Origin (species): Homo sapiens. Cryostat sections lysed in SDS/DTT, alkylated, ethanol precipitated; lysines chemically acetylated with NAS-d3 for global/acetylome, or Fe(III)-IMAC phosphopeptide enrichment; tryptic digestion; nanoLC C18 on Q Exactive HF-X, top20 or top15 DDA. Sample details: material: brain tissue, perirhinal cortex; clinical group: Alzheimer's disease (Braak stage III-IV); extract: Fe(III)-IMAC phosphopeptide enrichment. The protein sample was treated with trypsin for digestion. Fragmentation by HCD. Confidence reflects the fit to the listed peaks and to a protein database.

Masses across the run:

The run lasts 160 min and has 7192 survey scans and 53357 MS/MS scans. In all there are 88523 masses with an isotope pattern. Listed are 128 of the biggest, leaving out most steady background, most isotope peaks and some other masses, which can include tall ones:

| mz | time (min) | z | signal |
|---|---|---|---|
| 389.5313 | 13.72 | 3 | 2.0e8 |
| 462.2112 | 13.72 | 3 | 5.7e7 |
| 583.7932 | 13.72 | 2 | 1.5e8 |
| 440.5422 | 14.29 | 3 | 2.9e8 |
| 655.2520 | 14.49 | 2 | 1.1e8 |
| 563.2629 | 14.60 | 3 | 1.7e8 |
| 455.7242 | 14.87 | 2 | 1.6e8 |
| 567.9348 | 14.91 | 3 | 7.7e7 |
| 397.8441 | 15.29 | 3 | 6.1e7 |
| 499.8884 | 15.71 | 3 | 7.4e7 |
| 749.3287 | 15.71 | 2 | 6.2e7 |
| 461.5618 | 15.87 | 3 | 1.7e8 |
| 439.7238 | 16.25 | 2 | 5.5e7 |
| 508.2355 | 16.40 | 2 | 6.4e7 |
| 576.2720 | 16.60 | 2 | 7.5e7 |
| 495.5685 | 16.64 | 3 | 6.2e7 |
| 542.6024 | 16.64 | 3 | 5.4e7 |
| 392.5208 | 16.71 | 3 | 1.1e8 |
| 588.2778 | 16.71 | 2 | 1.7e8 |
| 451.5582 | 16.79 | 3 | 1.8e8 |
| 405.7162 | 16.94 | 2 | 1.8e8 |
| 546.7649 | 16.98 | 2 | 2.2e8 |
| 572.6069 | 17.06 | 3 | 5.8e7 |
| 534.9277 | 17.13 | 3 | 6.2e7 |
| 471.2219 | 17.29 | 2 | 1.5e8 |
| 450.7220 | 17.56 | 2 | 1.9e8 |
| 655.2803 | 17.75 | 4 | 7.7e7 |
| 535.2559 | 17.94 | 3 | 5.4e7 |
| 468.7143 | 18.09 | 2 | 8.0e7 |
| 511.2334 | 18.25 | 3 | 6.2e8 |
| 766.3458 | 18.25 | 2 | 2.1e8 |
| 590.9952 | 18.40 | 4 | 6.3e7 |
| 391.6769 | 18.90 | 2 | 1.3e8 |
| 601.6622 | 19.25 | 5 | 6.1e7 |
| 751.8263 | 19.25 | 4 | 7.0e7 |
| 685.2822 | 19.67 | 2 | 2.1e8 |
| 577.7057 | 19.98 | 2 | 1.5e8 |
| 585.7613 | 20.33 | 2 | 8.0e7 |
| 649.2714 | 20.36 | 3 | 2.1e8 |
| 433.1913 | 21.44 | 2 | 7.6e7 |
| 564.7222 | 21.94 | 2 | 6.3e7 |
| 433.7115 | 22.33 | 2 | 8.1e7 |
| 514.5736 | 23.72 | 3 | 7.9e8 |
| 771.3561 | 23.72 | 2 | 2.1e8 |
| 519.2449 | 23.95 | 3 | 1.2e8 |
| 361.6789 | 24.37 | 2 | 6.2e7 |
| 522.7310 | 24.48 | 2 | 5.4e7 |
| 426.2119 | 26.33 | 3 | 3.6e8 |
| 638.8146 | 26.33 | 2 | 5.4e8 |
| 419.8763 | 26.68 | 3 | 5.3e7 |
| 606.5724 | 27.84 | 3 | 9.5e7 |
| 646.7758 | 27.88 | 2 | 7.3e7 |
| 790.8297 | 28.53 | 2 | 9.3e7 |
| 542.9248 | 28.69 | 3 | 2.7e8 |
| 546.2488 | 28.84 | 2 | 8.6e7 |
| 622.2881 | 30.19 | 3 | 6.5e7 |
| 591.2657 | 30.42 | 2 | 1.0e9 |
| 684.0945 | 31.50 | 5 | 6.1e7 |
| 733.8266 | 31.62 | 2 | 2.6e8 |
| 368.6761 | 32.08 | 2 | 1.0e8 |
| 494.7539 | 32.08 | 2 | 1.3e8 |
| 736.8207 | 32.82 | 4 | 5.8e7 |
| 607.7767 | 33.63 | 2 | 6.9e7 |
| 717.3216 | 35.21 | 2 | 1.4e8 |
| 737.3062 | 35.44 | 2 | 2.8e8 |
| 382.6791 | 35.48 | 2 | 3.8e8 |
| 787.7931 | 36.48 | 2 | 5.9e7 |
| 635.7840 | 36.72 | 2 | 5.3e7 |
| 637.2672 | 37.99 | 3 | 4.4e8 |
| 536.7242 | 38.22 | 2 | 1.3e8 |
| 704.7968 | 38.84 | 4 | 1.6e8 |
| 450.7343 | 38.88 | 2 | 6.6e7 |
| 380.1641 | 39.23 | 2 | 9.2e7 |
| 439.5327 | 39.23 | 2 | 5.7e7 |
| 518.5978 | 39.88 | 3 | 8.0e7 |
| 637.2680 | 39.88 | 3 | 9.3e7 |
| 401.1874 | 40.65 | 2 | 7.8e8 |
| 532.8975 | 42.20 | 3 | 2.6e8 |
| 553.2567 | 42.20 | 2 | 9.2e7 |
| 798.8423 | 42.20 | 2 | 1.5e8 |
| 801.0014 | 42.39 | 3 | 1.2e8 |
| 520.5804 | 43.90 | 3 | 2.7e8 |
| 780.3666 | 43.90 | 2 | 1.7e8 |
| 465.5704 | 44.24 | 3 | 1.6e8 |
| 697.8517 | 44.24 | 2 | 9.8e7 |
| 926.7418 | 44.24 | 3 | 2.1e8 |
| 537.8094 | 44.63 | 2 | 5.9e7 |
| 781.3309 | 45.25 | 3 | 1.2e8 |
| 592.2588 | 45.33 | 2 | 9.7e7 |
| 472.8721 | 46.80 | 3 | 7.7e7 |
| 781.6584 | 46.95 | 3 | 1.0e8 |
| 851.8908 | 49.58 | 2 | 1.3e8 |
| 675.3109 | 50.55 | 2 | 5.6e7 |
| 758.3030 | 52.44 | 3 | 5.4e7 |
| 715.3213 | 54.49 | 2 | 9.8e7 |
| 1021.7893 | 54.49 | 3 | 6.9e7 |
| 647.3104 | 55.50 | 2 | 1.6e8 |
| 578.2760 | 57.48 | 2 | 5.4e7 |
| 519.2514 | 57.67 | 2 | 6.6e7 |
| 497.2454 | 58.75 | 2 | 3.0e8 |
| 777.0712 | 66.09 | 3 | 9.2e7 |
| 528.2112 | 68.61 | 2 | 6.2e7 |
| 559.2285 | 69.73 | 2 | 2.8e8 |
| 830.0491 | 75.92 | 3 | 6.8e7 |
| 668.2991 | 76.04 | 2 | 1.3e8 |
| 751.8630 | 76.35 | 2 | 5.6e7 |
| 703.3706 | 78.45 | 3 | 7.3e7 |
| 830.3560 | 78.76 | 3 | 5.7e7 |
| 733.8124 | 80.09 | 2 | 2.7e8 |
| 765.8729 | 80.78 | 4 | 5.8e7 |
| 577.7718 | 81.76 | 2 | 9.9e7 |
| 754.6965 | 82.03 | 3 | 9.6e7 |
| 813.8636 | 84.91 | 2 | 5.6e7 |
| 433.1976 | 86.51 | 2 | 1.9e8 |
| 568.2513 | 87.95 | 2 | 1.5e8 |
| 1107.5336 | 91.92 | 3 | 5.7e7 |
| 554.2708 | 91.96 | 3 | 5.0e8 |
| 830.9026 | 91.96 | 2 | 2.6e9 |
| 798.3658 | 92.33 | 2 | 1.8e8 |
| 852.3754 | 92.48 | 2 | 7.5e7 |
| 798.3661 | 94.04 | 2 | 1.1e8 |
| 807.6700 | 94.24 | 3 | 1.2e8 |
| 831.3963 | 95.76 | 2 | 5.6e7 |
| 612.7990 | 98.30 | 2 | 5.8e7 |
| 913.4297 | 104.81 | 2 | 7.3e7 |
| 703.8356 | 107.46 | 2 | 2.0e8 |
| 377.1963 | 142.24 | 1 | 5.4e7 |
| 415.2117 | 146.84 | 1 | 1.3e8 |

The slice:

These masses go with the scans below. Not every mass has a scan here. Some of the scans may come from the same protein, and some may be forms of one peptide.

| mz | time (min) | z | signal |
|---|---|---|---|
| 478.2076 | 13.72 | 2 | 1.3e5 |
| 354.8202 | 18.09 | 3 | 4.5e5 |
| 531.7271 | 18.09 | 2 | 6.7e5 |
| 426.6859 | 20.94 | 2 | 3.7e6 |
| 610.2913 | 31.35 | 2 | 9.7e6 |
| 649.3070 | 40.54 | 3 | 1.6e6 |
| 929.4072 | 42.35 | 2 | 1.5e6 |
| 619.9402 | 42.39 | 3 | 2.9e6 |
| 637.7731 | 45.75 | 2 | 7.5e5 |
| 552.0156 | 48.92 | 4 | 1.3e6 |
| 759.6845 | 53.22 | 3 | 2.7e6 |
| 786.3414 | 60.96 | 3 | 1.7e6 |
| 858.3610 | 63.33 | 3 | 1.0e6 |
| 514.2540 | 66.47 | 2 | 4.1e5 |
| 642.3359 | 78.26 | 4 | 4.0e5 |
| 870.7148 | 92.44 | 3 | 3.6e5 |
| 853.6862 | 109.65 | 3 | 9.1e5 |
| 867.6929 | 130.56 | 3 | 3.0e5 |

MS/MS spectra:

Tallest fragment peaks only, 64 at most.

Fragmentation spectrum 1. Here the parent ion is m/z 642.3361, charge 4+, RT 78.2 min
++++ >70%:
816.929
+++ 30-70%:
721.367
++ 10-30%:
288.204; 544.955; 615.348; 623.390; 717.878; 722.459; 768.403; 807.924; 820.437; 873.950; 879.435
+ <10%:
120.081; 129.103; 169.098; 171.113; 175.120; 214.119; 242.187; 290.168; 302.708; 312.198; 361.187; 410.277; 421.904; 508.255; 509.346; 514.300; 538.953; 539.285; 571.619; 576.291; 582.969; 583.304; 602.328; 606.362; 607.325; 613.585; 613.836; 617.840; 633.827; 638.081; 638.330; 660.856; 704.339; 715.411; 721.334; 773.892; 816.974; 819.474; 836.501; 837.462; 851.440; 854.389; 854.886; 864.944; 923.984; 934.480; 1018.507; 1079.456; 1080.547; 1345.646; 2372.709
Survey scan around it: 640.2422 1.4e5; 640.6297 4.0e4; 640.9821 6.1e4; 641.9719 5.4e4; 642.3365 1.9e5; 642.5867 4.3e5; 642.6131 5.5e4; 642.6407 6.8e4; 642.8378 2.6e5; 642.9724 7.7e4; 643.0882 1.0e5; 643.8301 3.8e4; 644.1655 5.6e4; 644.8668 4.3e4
Labelled peaks:
ion	m/z
y1	175.120
VN internal	214.119
b2	242.187
y2	288.204
b6-H3PO4^2	312.198
b6^2	361.187
b4-H3PO4	410.277
b4	508.255
b5-H3PO4	509.346
y4	514.300
y14^3	544.955
y15^3	582.969
y15^3 isotope	583.304
b5	607.325
y5	615.348
p-H3PO4^4	617.840
b6-H3PO4	623.390
p-NH3^4	638.081
p-NH3^4 isotope	638.330
y11^2	660.856
b6-NH3	704.339
y12^2	717.878
b6	721.367
b7-H3PO4	722.459
y13^2	768.403
y14-H2O^2	807.924
y14^2	816.929
b7	820.437
b8-H3PO4	836.501
y15-H2O^2	864.944
y15^2	873.950
b8	934.480
b18-NH3^2	1018.507
Proposed sequence: KIS(+79.97)VVNVNPTNIRPHSDTPEIR, confident
From: TRAF2 and NCK-interacting protein kinase (TNIK, Q9UKE5)

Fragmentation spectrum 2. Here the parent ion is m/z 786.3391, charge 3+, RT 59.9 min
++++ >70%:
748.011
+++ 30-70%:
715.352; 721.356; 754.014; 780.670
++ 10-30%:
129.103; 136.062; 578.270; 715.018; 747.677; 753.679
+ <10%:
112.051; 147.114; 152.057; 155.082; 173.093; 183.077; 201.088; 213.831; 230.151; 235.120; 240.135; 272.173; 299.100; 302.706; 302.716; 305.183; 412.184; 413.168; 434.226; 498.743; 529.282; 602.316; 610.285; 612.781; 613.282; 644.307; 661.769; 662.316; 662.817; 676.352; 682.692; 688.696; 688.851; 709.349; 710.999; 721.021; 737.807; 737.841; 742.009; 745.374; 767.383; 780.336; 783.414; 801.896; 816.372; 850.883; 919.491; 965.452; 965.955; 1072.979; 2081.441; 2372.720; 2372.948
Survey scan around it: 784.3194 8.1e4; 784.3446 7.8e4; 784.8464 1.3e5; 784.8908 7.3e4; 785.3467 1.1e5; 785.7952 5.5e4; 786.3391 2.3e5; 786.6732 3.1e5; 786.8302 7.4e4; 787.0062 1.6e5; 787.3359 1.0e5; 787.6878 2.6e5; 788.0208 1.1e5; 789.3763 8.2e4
Labelled peaks:
ion	m/z
y1-H2O	129.103
y1	147.114
a2	173.093
b2-H2O	183.077
b2	201.088
y2-H2O	230.151
y3	305.183
b4-H2O	413.168
y4	434.226
y10-H3PO4^2	529.282
y10^2	578.270
y11-H3PO4^2	612.781
y11-H3PO4^2 isotope	613.282
y11^2	661.769
y12-H3PO4^2	662.316
y12-H3PO4^2 isotope	662.817
y6	676.352
y7-H3PO4	745.374
p-H3PO4^3	753.679
y14-H3PO4^2	767.383
p-H2O^3	780.336
p-NH3^3	780.670
y14^2	816.372
y15-H3PO4^2	850.883
y17-H3PO4^2	965.452
y17-H3PO4^2 isotope	965.955
Proposed sequence: EAETKS(+79.97)PLVS(+79.97)PSKS(+79.97)LEEGTK, leaning / EAETKS(+79.97)PLVS(+79.97)PS(+79.97)KSLEEGTK, doubtful
These differ only in where the modification sits.
From: Beta-adducin (ADD2, P35612)

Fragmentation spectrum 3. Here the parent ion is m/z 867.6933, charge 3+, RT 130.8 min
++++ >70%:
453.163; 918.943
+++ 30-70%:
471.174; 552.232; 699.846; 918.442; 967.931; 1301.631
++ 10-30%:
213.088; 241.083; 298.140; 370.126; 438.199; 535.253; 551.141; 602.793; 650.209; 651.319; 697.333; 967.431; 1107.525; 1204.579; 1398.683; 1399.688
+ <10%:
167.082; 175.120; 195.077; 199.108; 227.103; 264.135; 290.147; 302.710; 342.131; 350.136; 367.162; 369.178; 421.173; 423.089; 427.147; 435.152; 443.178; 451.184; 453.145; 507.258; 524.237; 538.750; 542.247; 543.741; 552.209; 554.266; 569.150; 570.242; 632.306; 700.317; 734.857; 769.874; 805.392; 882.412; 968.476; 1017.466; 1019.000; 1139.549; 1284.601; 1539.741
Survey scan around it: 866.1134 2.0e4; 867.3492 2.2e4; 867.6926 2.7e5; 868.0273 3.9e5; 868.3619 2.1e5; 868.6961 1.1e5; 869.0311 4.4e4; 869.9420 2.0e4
Labelled peaks:
ion	m/z
y1	175.120
PE-CO internal	199.108
PE internal	227.103
b2-H3PO4	241.083
y2	290.147
PEA internal	298.140
PEAA internal	369.178
b3-H3PO4	370.126
b4-H3PO4	471.174
b4-H2O	551.141
y9^2	554.266
b4	569.150
b5-H3PO4	570.242
y10^2	602.793
b5-H2O	650.209
y11^2	651.319
y5	697.333
y12^2	699.846
y14-H3PO4^2	769.874
y15-H3PO4^2	805.392
y7	882.412
y17-H3PO4^2	918.442
y17-H3PO4^2 isotope	918.943
y17^2	967.431
y17^2 isotope	967.931
y9	1107.525
y10	1204.579
y11-NH3	1284.601
y11	1301.631
y12	1398.683
y12 isotope	1399.688
Proposed sequence: (+42.01)-S(+79.97)EETVPEAAS(+79.97)PPPPQGQPYFDR, confident
From: Beta-adducin (ADD2, P35612)

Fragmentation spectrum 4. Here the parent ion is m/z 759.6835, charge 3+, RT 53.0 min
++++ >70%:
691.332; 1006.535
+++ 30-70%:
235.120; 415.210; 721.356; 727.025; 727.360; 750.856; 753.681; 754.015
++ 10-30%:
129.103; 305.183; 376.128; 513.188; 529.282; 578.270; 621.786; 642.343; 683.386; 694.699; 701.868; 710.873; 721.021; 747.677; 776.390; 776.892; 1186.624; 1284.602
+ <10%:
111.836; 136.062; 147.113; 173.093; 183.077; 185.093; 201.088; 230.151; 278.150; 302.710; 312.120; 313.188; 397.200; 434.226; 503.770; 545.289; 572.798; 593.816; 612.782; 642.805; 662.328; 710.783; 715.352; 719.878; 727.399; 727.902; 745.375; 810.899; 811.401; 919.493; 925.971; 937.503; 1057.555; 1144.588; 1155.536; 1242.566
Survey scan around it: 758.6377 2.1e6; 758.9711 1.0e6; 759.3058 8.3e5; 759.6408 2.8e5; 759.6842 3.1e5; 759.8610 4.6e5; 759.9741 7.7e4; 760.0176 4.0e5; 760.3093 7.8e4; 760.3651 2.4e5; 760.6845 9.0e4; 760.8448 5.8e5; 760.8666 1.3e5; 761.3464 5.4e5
Labelled peaks:
ion	m/z
y1-H2O	129.103
y1	147.113
a2	173.093
b2-H2O	183.077
b2	201.088
y2-H2O	230.151
y3	305.183
b3-H2O	312.120
PSK internal	313.188
y4	434.226
y10-H3PO4^2	529.282
y11-H3PO4^2	572.798
y10^2	578.270
y11-H2O^2	612.782
y11^2	621.786
p-H3PO4^3	727.025
p-H3PO4^3 isotope	727.360
y14-H3PO4^2	727.399
y14-H3PO4^2 isotope	727.902
y7-H3PO4	745.375
p-H2O^3	753.681
p-NH3^3	754.015
y14^2	776.390
y14^2 isotope	776.892
y15-H3PO4^2	810.899
y15-H3PO4^2 isotope	811.401
b9-H3PO4	937.503
y10-H3PO4	1057.555
y11-H3PO4	1144.588
y10	1155.536
y11	1242.566
Proposed sequence: EAETKS(+79.97)PLVSPSKS(+79.97)LEEGTK, leaning / EAETKS(+79.97)PLVSPS(+79.97)KSLEEGTK, doubtful
These differ only in where the modification sits.
From: Beta-adducin (ADD2, P35612)

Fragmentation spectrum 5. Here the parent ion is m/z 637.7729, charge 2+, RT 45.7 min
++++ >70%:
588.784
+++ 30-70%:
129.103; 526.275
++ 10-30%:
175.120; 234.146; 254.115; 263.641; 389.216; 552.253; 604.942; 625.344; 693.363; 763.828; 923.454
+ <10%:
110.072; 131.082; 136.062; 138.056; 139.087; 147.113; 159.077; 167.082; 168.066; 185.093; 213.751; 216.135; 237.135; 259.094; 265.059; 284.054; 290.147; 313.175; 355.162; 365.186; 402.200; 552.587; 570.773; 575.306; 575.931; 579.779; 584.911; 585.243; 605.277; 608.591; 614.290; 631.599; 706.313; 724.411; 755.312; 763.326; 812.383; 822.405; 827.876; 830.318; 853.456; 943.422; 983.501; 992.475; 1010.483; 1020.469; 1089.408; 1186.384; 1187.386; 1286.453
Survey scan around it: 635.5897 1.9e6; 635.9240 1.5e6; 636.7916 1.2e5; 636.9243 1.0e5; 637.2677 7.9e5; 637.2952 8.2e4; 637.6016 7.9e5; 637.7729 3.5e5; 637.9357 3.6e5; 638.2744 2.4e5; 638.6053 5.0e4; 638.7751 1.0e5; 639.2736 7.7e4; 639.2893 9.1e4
Labelled peaks:
ion	m/z
y1-H2O	129.103
y1	147.113
b2-H3PO4	167.082
y2-H2O	216.135
y2	234.146
b3-H3PO4	254.115
b2	265.059
b4-H3PO4	355.162
y3	365.186
p-H3PO4^2	588.784
y6	693.363
b8-H3PO4	812.383
y7	822.405
y8	923.454
b9-H3PO4	943.422
y9-H2O	992.475
y9	1010.483
Proposed sequence: S(+79.97)PSTESQLMSK, confident
From: Beta-adducin (ADD2, P35612)

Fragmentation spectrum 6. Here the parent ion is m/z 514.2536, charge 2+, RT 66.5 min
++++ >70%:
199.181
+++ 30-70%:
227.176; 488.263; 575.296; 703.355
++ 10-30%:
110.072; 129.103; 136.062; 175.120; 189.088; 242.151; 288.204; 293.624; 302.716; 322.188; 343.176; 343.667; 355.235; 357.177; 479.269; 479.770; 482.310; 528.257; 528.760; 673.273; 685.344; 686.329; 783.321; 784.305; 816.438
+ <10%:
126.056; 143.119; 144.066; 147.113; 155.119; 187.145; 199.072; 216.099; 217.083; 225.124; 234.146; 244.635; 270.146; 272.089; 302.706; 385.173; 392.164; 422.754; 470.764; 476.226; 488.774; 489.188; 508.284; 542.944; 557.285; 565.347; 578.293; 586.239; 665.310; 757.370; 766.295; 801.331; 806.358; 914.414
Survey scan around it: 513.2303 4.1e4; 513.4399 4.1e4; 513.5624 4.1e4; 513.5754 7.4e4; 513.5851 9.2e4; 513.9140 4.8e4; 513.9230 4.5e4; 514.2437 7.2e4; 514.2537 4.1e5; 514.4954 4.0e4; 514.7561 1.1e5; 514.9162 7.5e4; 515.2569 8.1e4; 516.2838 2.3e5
Labelled peaks:
ion	m/z
y1	175.120
a2	199.181
QS internal	216.099
b2	227.176
LQ internal	242.151
y4-H3PO4^2	244.635
y4^2	293.624
y2	322.188
b3	355.235
y6-H2O^2	392.164
y4-H3PO4	488.263
y3	489.188
y5-H3PO4	575.296
y4	586.239
y5	673.273
y6-H3PO4	703.355
y6-H2O	783.321
y6-NH3	784.305
y6	801.331
y7-H3PO4	816.438
y7	914.414
Proposed sequence: ILQSPS(+79.97)FR, confident
From: Beta-adducin (ADD2, P35612)

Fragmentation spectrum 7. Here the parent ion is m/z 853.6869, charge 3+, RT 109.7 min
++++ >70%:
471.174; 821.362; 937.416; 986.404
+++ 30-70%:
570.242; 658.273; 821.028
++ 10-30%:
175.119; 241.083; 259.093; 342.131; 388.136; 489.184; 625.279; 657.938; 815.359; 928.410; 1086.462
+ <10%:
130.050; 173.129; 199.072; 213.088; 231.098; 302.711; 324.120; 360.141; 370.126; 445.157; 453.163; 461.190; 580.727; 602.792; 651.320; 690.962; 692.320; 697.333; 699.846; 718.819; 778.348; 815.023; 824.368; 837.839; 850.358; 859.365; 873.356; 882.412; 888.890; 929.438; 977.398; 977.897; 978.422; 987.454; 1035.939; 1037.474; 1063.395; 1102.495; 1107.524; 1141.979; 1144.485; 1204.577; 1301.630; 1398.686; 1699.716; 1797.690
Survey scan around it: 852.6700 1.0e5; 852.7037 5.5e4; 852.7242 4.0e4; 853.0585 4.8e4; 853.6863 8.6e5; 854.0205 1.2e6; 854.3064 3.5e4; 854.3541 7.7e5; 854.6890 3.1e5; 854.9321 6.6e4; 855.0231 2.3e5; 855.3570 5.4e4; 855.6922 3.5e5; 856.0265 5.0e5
Relative to scan 3, the neutral mass is about 42.02 Da lighter. The peaks in common include scan 3's y7, y9, y10, y10^2, y11, y11^2, y12 and y12^2.
Labelled peaks:
ion	m/z
y1	175.119
b2-H3PO4	199.072
y10^2	602.792
b6-H3PO4	625.279
y11^2	651.320
y5	697.333
y12^2	699.846
p-H3PO4^3	821.028
p-H3PO4^3 isotope	821.362
y7	882.412
b10-H3PO4	1063.395
y9	1107.524
y10	1204.577
y11	1301.630
y12	1398.686
Proposed sequence: S(+79.97)EETVPEAAS(+79.97)PPPPQGQPYFDR, leaning / SEET(+79.97)VPEAAS(+79.97)PPPPQGQPYFDR, doubtful
These differ only in where the modification sits.
From: Beta-adducin (ADD2, P35612)

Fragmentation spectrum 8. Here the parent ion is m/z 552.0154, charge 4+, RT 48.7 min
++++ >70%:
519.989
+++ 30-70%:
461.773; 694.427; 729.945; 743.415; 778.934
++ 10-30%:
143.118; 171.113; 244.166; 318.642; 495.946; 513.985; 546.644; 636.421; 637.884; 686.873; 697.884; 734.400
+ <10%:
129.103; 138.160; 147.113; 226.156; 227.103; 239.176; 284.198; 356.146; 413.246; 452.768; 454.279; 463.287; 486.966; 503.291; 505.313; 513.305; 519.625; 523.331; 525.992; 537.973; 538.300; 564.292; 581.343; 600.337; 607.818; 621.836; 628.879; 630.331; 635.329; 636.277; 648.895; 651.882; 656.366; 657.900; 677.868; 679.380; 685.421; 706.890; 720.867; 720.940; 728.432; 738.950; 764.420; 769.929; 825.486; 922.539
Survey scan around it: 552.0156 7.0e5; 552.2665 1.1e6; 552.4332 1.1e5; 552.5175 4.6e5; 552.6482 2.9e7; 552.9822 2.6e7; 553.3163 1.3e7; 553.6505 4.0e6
Labelled peaks:
ion	m/z
y1-H2O	129.103
y1	147.113
y6^2	318.642
y19^4	519.989
y6-H3PO4	538.300
b11^2	607.818
y6	636.277
b6	656.366
b13^2	720.867
Proposed sequence: KLELDGEKETAPEEPGS(+79.97)PAK, leaning / KLELDGEKETAPEEPGS(+79.97)APK, doubtful
Two adjacent residues could be the other way round.
From: Beta-adducin (ADD2, P35612), if the peptide is right

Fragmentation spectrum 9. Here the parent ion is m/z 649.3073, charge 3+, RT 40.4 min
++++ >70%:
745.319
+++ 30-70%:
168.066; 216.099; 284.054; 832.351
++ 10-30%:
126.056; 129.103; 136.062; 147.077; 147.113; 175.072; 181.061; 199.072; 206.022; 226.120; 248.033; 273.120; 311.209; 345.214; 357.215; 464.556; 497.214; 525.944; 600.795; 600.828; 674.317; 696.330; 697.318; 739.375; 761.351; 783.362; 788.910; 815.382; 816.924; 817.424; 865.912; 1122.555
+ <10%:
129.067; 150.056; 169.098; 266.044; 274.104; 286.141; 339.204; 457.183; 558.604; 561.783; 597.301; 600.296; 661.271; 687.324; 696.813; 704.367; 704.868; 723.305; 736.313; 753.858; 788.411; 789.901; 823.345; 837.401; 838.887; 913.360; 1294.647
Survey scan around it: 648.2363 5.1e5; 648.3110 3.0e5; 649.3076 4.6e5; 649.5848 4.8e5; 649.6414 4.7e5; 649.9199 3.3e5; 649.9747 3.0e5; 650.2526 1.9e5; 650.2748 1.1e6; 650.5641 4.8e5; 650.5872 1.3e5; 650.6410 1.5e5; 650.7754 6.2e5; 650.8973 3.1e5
Labelled peaks:
ion	m/z
y1-H2O	129.103
y1	147.113
b2-NH3	199.072
b2	216.099
GPA internal	226.120
b3	273.120
GPAL internal	339.204
y3	345.214
ALTA internal	357.215
y15^3	558.604
y10-H3PO4^2	561.783
y11-H3PO4^2	597.301
y12^2	696.813
y13-H3PO4^2	704.367
y13-H3PO4^2 isotope	704.868
y6	739.375
y15-H3PO4^2	788.411
y15-H3PO4^2 isotope	788.910
y16-H3PO4^2	816.924
y16-H3PO4^2 isotope	817.424
y15^2	837.401
y16^2	865.912
y10-H3PO4	1122.555
y12-H3PO4	1294.647
Proposed sequence: SQGPALTASQS(+79.97)VHEQPTK, tentative / SQGPALTAS(+79.97)QSVHEQPTK, tentative
These differ only in where the modification sits.
From: TRAF2 and NCK-interacting protein kinase (TNIK, Q9UKE5)

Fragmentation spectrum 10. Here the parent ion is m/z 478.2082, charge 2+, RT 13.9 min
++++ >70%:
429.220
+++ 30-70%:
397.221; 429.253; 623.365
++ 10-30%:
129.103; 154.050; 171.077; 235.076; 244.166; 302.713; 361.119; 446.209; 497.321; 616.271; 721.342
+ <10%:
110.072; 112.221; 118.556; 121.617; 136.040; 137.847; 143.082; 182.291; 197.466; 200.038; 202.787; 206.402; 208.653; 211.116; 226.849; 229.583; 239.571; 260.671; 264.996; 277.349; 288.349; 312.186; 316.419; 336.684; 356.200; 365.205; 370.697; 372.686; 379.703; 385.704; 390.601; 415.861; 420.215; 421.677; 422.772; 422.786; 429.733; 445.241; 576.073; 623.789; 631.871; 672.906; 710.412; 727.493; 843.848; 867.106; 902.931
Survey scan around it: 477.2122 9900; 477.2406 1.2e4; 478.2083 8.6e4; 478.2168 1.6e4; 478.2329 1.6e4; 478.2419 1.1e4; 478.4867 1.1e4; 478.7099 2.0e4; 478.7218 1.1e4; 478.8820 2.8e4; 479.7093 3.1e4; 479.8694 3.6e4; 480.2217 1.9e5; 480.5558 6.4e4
Labelled peaks:
ion	m/z
y1-H2O	129.103
b2-CH4SO	171.077
b2	235.076
y2	244.166
y6-H3PO4^2	312.186
b4-H3PO4	361.119
y7-H3PO4^2	385.704
p-H3PO4^2	429.220
p-CH4SO^2	446.209
y4	497.321
y6-H3PO4	623.365
y6	721.342
Proposed sequence: SM(+15.99)GS(+79.97)PRPK, confident
From: Beta-adducin (ADD2, P35612)

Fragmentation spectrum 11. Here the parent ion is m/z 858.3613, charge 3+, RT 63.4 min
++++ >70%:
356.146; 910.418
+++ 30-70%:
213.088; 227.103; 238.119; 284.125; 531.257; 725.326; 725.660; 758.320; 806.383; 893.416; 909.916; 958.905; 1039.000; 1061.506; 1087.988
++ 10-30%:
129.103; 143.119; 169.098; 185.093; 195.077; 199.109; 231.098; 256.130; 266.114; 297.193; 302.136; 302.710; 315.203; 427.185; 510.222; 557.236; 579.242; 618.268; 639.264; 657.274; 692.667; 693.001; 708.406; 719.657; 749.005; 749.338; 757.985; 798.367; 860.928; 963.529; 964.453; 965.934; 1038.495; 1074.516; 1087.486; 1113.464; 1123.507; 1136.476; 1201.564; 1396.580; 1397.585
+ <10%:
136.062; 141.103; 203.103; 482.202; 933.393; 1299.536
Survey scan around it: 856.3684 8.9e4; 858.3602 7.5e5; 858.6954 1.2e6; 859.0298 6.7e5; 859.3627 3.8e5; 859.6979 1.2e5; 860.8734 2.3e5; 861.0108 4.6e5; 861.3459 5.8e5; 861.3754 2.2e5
Labelled peaks:
ion	m/z
y1-H2O	129.103
a2	203.103
b2-H2O	213.088
b2	231.098
PAS-H2O internal	238.119
PAS internal	256.130
b3-H2O	284.125
y3-H2O	297.193
b3	302.136
y3	315.203
PEE internal	356.146
APEE internal	427.185
y4	482.202
b5-H2O	510.222
y10^2	531.257
PGS(+79.97)PAK internal	618.268
b6-H2O	639.264
b6	657.274
y7-H3PO4	708.406
y21^3	757.985
y15^2	798.367
y7	806.383
y8	893.416
y18-H3PO4^2	909.916
y18-H3PO4^2 isotope	910.418
y18^2	958.905
y10-H3PO4	963.529
y9	964.453
y10	1061.506
y21-H3PO4^2	1087.486
y21^2	1136.476
y12-H3PO4	1201.564
y12	1299.536
Proposed sequence: ETAPEEPGS(+79.97)PAKS(+79.97)APASPVQS(+79.97)PAK, fairly confident
From: Beta-adducin (ADD2, P35612)

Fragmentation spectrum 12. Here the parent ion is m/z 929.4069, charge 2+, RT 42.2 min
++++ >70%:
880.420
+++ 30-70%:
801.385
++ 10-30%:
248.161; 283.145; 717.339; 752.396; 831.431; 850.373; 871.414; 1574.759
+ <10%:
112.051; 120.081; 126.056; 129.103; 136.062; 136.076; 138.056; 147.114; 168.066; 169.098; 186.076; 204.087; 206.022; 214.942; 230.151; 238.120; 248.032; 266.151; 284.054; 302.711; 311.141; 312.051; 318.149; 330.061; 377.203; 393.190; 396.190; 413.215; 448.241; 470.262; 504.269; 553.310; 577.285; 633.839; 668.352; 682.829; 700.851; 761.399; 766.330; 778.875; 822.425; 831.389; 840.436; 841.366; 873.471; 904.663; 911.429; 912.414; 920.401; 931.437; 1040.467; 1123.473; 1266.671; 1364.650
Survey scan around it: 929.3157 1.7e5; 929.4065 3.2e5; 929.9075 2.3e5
Labelled peaks:
ion	m/z
y1-H2O	129.103
y1	147.114
AP internal	169.098
y2-H2O	230.151
b3-H2O	238.120
y2	248.161
y3	377.203
b5-H3PO4	396.190
y4	448.241
y5	577.285
y12-H3PO4^2	633.839
y12^2	682.829
y13-H3PO4^2	717.339
y13^2	766.330
y15-H3PO4^2	801.385
y15-H2O^2	841.366
y15^2	850.373
y8	873.471
p-H3PO4^2	880.420
p-H2O^2	920.401
y9	1040.467
y12-H3PO4	1266.671
y12	1364.650
Proposed sequence: SAPAS(+79.97)PVQS(+79.97)PAKEAETK, confident
From: Beta-adducin (ADD2, P35612)

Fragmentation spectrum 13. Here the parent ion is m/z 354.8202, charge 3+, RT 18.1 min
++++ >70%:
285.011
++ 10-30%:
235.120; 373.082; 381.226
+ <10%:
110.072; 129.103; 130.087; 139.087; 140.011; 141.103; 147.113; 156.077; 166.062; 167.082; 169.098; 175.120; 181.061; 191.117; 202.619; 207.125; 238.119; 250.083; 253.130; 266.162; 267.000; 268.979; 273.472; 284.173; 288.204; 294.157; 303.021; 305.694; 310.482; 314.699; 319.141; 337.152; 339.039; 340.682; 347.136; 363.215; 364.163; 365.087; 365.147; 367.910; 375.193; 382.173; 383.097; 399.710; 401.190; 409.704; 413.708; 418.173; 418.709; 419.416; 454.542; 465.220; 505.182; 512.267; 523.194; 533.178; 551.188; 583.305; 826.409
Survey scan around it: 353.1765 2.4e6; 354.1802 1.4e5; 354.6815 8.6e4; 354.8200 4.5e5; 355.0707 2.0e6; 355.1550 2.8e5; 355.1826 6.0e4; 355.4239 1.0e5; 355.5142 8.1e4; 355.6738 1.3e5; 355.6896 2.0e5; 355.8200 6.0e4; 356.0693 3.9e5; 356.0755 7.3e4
Labelled peaks:
ion	m/z
imm H	110.072
y1-H2O	129.103
y1-NH3	130.087
y1	147.113
y3^2	191.117
y2-H2O	266.162
y2	284.173
y6^2	340.682
y3-H2O	363.215
b3-H2O	365.087
y7-H3PO4^2	375.193
y3	381.226
b4-H3PO4	382.173
b3	383.097
y8-H3PO4^2	418.709
y4	512.267
a5	523.194
b5-H2O	533.178
b5	551.188
y5	583.305
Proposed sequence: QSS(+79.97)PAMPHK, fairly confident
From: TRAF2 and NCK-interacting protein kinase (TNIK, Q9UKE5)

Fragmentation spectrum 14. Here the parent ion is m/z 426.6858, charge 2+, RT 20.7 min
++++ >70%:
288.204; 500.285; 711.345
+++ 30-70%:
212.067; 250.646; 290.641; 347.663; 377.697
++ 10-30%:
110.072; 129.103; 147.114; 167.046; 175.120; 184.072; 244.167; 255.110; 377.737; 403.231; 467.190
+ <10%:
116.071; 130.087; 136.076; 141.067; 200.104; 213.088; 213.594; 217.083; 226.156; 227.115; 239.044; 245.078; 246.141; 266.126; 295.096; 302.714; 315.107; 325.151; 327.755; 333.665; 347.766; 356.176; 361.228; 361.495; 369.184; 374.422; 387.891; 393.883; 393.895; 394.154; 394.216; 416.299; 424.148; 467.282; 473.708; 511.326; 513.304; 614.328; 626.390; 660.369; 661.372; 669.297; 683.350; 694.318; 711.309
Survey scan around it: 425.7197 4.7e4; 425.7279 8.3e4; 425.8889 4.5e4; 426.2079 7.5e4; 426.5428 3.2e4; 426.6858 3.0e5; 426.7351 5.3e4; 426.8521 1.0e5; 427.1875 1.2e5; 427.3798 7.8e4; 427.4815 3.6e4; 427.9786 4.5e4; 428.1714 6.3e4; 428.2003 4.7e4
Labelled peaks:
ion	m/z
b2-H3PO4	141.067
y1	175.120
b2	239.044
y4^2	250.646
b3-H3PO4	255.110
y2	288.204
p-H3PO4^2	377.697
y3	403.231
b5-H3PO4	467.190
y4	500.285
y5	614.328
y6-H3PO4	683.350
Proposed sequence: AS(+79.97)NPDLR, confident
From: TRAF2 and NCK-interacting protein kinase (TNIK, Q9UKE5) (or a close relative)

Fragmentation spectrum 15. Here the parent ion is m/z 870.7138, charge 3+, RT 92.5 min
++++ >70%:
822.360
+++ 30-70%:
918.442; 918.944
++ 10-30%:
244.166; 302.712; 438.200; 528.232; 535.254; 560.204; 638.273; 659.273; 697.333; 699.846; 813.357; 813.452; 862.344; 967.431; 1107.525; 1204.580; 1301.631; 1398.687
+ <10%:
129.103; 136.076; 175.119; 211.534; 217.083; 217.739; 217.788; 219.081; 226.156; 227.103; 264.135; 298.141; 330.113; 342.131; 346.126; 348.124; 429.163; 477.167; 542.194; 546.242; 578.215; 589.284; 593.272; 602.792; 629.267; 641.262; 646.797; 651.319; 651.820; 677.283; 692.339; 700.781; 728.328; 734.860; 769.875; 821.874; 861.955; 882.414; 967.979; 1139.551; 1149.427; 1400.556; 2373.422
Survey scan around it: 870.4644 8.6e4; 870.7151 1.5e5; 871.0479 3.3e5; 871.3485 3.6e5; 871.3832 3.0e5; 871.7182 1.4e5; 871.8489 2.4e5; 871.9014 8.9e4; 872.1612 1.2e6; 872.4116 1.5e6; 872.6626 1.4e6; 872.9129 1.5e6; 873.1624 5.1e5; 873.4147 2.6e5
Compared with scan 3, this peptide measures about 9.06 Da heavier. Shared peaks include that scan's y9, y10, y10^2, y11, y11^2, y12, y12^2 and y17^2. Shifted by that mass: scan 3's b4 to 578.215 (b5 here).
Labelled peaks:
ion	m/z
imm Y	136.076
y1	175.119
b2	219.081
PEA internal	298.141
b3-H2O	330.113
SEE internal	346.126
b3	348.124
b4	477.167
b5-H2O	560.204
b5	578.215
y10^2	602.792
y11^2	651.319
y11^2 isotope	651.820
b6-H2O	659.273
b6	677.283
y5	697.333
y12^2	699.846
y14-H3PO4^2	769.875
y7	882.414
y17-H3PO4^2	918.442
y17-H3PO4^2 isotope	918.944
y17^2	967.431
y18-H3PO4^2	967.979
y9	1107.525
y10	1204.580
y11	1301.631
y12	1398.687
Proposed sequence: MSEETVPEAAS(+79.97)PPPPQGQPYFDR, confident
From: Beta-adducin (ADD2, P35612)

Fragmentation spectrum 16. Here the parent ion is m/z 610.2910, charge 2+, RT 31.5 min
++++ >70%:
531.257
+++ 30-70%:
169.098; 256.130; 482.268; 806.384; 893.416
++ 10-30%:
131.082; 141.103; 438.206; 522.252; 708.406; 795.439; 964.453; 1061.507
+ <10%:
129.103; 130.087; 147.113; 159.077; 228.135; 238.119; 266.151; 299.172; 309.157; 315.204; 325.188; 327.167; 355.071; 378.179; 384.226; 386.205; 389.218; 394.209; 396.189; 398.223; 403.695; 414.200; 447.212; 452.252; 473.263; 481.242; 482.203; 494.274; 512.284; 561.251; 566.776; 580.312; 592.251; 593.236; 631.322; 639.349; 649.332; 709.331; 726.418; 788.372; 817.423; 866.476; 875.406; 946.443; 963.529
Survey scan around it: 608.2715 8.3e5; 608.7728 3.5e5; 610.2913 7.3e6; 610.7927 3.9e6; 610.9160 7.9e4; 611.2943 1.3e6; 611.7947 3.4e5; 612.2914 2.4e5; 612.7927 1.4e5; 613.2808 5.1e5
Relative to scan 12, this peptide measures about 638.23 Da lighter. Recurring here: scan 12's y1. Moved by the same mass, divided by the ion's charge: that scan's y13^2 to 447.212 (y8^2 here), y15^2 to 531.257 (y10^2 here).
Labelled peaks:
ion	m/z
y1-H2O	129.103
y1-NH3	130.087
a2	131.082
AP-CO internal	141.103
y1	147.113
b2	159.077
AP internal	169.098
a3	228.135
b3-H2O	238.119
b3	256.130
a4	299.172
b4-H2O	309.157
y3	315.204
PVQ internal	325.188
b4	327.167
y4-H3PO4	384.226
a5	386.205
b5-H2O	396.189
y8-H3PO4^2	398.223
y7^2	403.695
b5	414.200
y8-H2O^2	438.206
y8^2	447.212
PASPV internal	452.252
y4	482.203
y10-H3PO4^2	482.268
y5-H3PO4	512.284
y10-H2O^2	522.252
y10^2	531.257
y11^2	566.776
PASPVQ internal	580.312
y5-H2O	592.251
y5-NH3	593.236
y7-H3PO4	708.406
y6	709.331
y7-H2O	788.372
y8-H3PO4	795.439
y7	806.384
y9-H3PO4	866.476
y8-H2O	875.406
y8	893.416
y9-H2O	946.443
y10-H3PO4	963.529
y9	964.453
y10	1061.507
Proposed sequence: SAPASPVQS(+79.97)PAK, confident
From: Beta-adducin (ADD2, P35612)

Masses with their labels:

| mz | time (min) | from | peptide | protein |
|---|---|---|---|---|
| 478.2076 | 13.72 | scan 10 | SM(+15.99)GS(+79.97)PRPK | ADD2 |
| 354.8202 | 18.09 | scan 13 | QSS(+79.97)PAMPHK | TNIK |
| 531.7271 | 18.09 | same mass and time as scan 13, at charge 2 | QSS(+79.97)PAMPHK | TNIK |
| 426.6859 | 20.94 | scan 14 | AS(+79.97)NPDLR | TNIK (or a close relative) |
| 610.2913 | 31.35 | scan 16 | SAPASPVQS(+79.97)PAK | ADD2 |
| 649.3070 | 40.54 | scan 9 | SQGPALTASQS(+79.97)VHEQPTK (site uncertain) | TNIK |
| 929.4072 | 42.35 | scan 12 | SAPAS(+79.97)PVQS(+79.97)PAKEAETK | ADD2 |
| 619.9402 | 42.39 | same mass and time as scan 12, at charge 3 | SAPAS(+79.97)PVQS(+79.97)PAKEAETK | ADD2 |
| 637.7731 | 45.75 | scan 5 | S(+79.97)PSTESQLMSK | ADD2 |
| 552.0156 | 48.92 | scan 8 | KLELDGEKETAPEEPGS(+79.97)PAK (uncertain) | ADD2, if the peptide is right |
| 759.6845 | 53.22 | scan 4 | EAETKS(+79.97)PLVSPSKS(+79.97)LEEGTK (site uncertain) | ADD2 |
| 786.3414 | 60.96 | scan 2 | EAETKS(+79.97)PLVS(+79.97)PSKS(+79.97)LEEGTK (site uncertain) | ADD2 |
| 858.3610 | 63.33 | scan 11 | ETAPEEPGS(+79.97)PAKS(+79.97)APASPVQS(+79.97)PAK | ADD2 |
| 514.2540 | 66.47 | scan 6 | ILQSPS(+79.97)FR | ADD2 |
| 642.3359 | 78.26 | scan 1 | KIS(+79.97)VVNVNPTNIRPHSDTPEIR | TNIK |
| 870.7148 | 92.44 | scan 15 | MSEETVPEAAS(+79.97)PPPPQGQPYFDR | ADD2 |
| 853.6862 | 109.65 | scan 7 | S(+79.97)EETVPEAAS(+79.97)PPPPQGQPYFDR (site uncertain) | ADD2 |
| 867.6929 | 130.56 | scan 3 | (+42.01)-S(+79.97)EETVPEAAS(+79.97)PPPPQGQPYFDR | ADD2 |

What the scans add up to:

- Scans 1, 9, 13 and 14: 4 peptides of TRAF2 and NCK-interacting protein kinase (TNIK, Q9UKE5). These scans cover residues 546-554, 600-617, 706-712 and 1019-1040 of its 1360 residues. 1 of the peptides could also come from a close relative.
- Scans 2, 3, 4, 5, 6, 7, 10, 11, 12, 15 and 16: 9 peptides of Beta-adducin (ADD2, P35612). These scans cover residues 1-23, 57-64, 452-459, 530-540 and 584-627 of its 726 residues. Scan 8 may belong here too.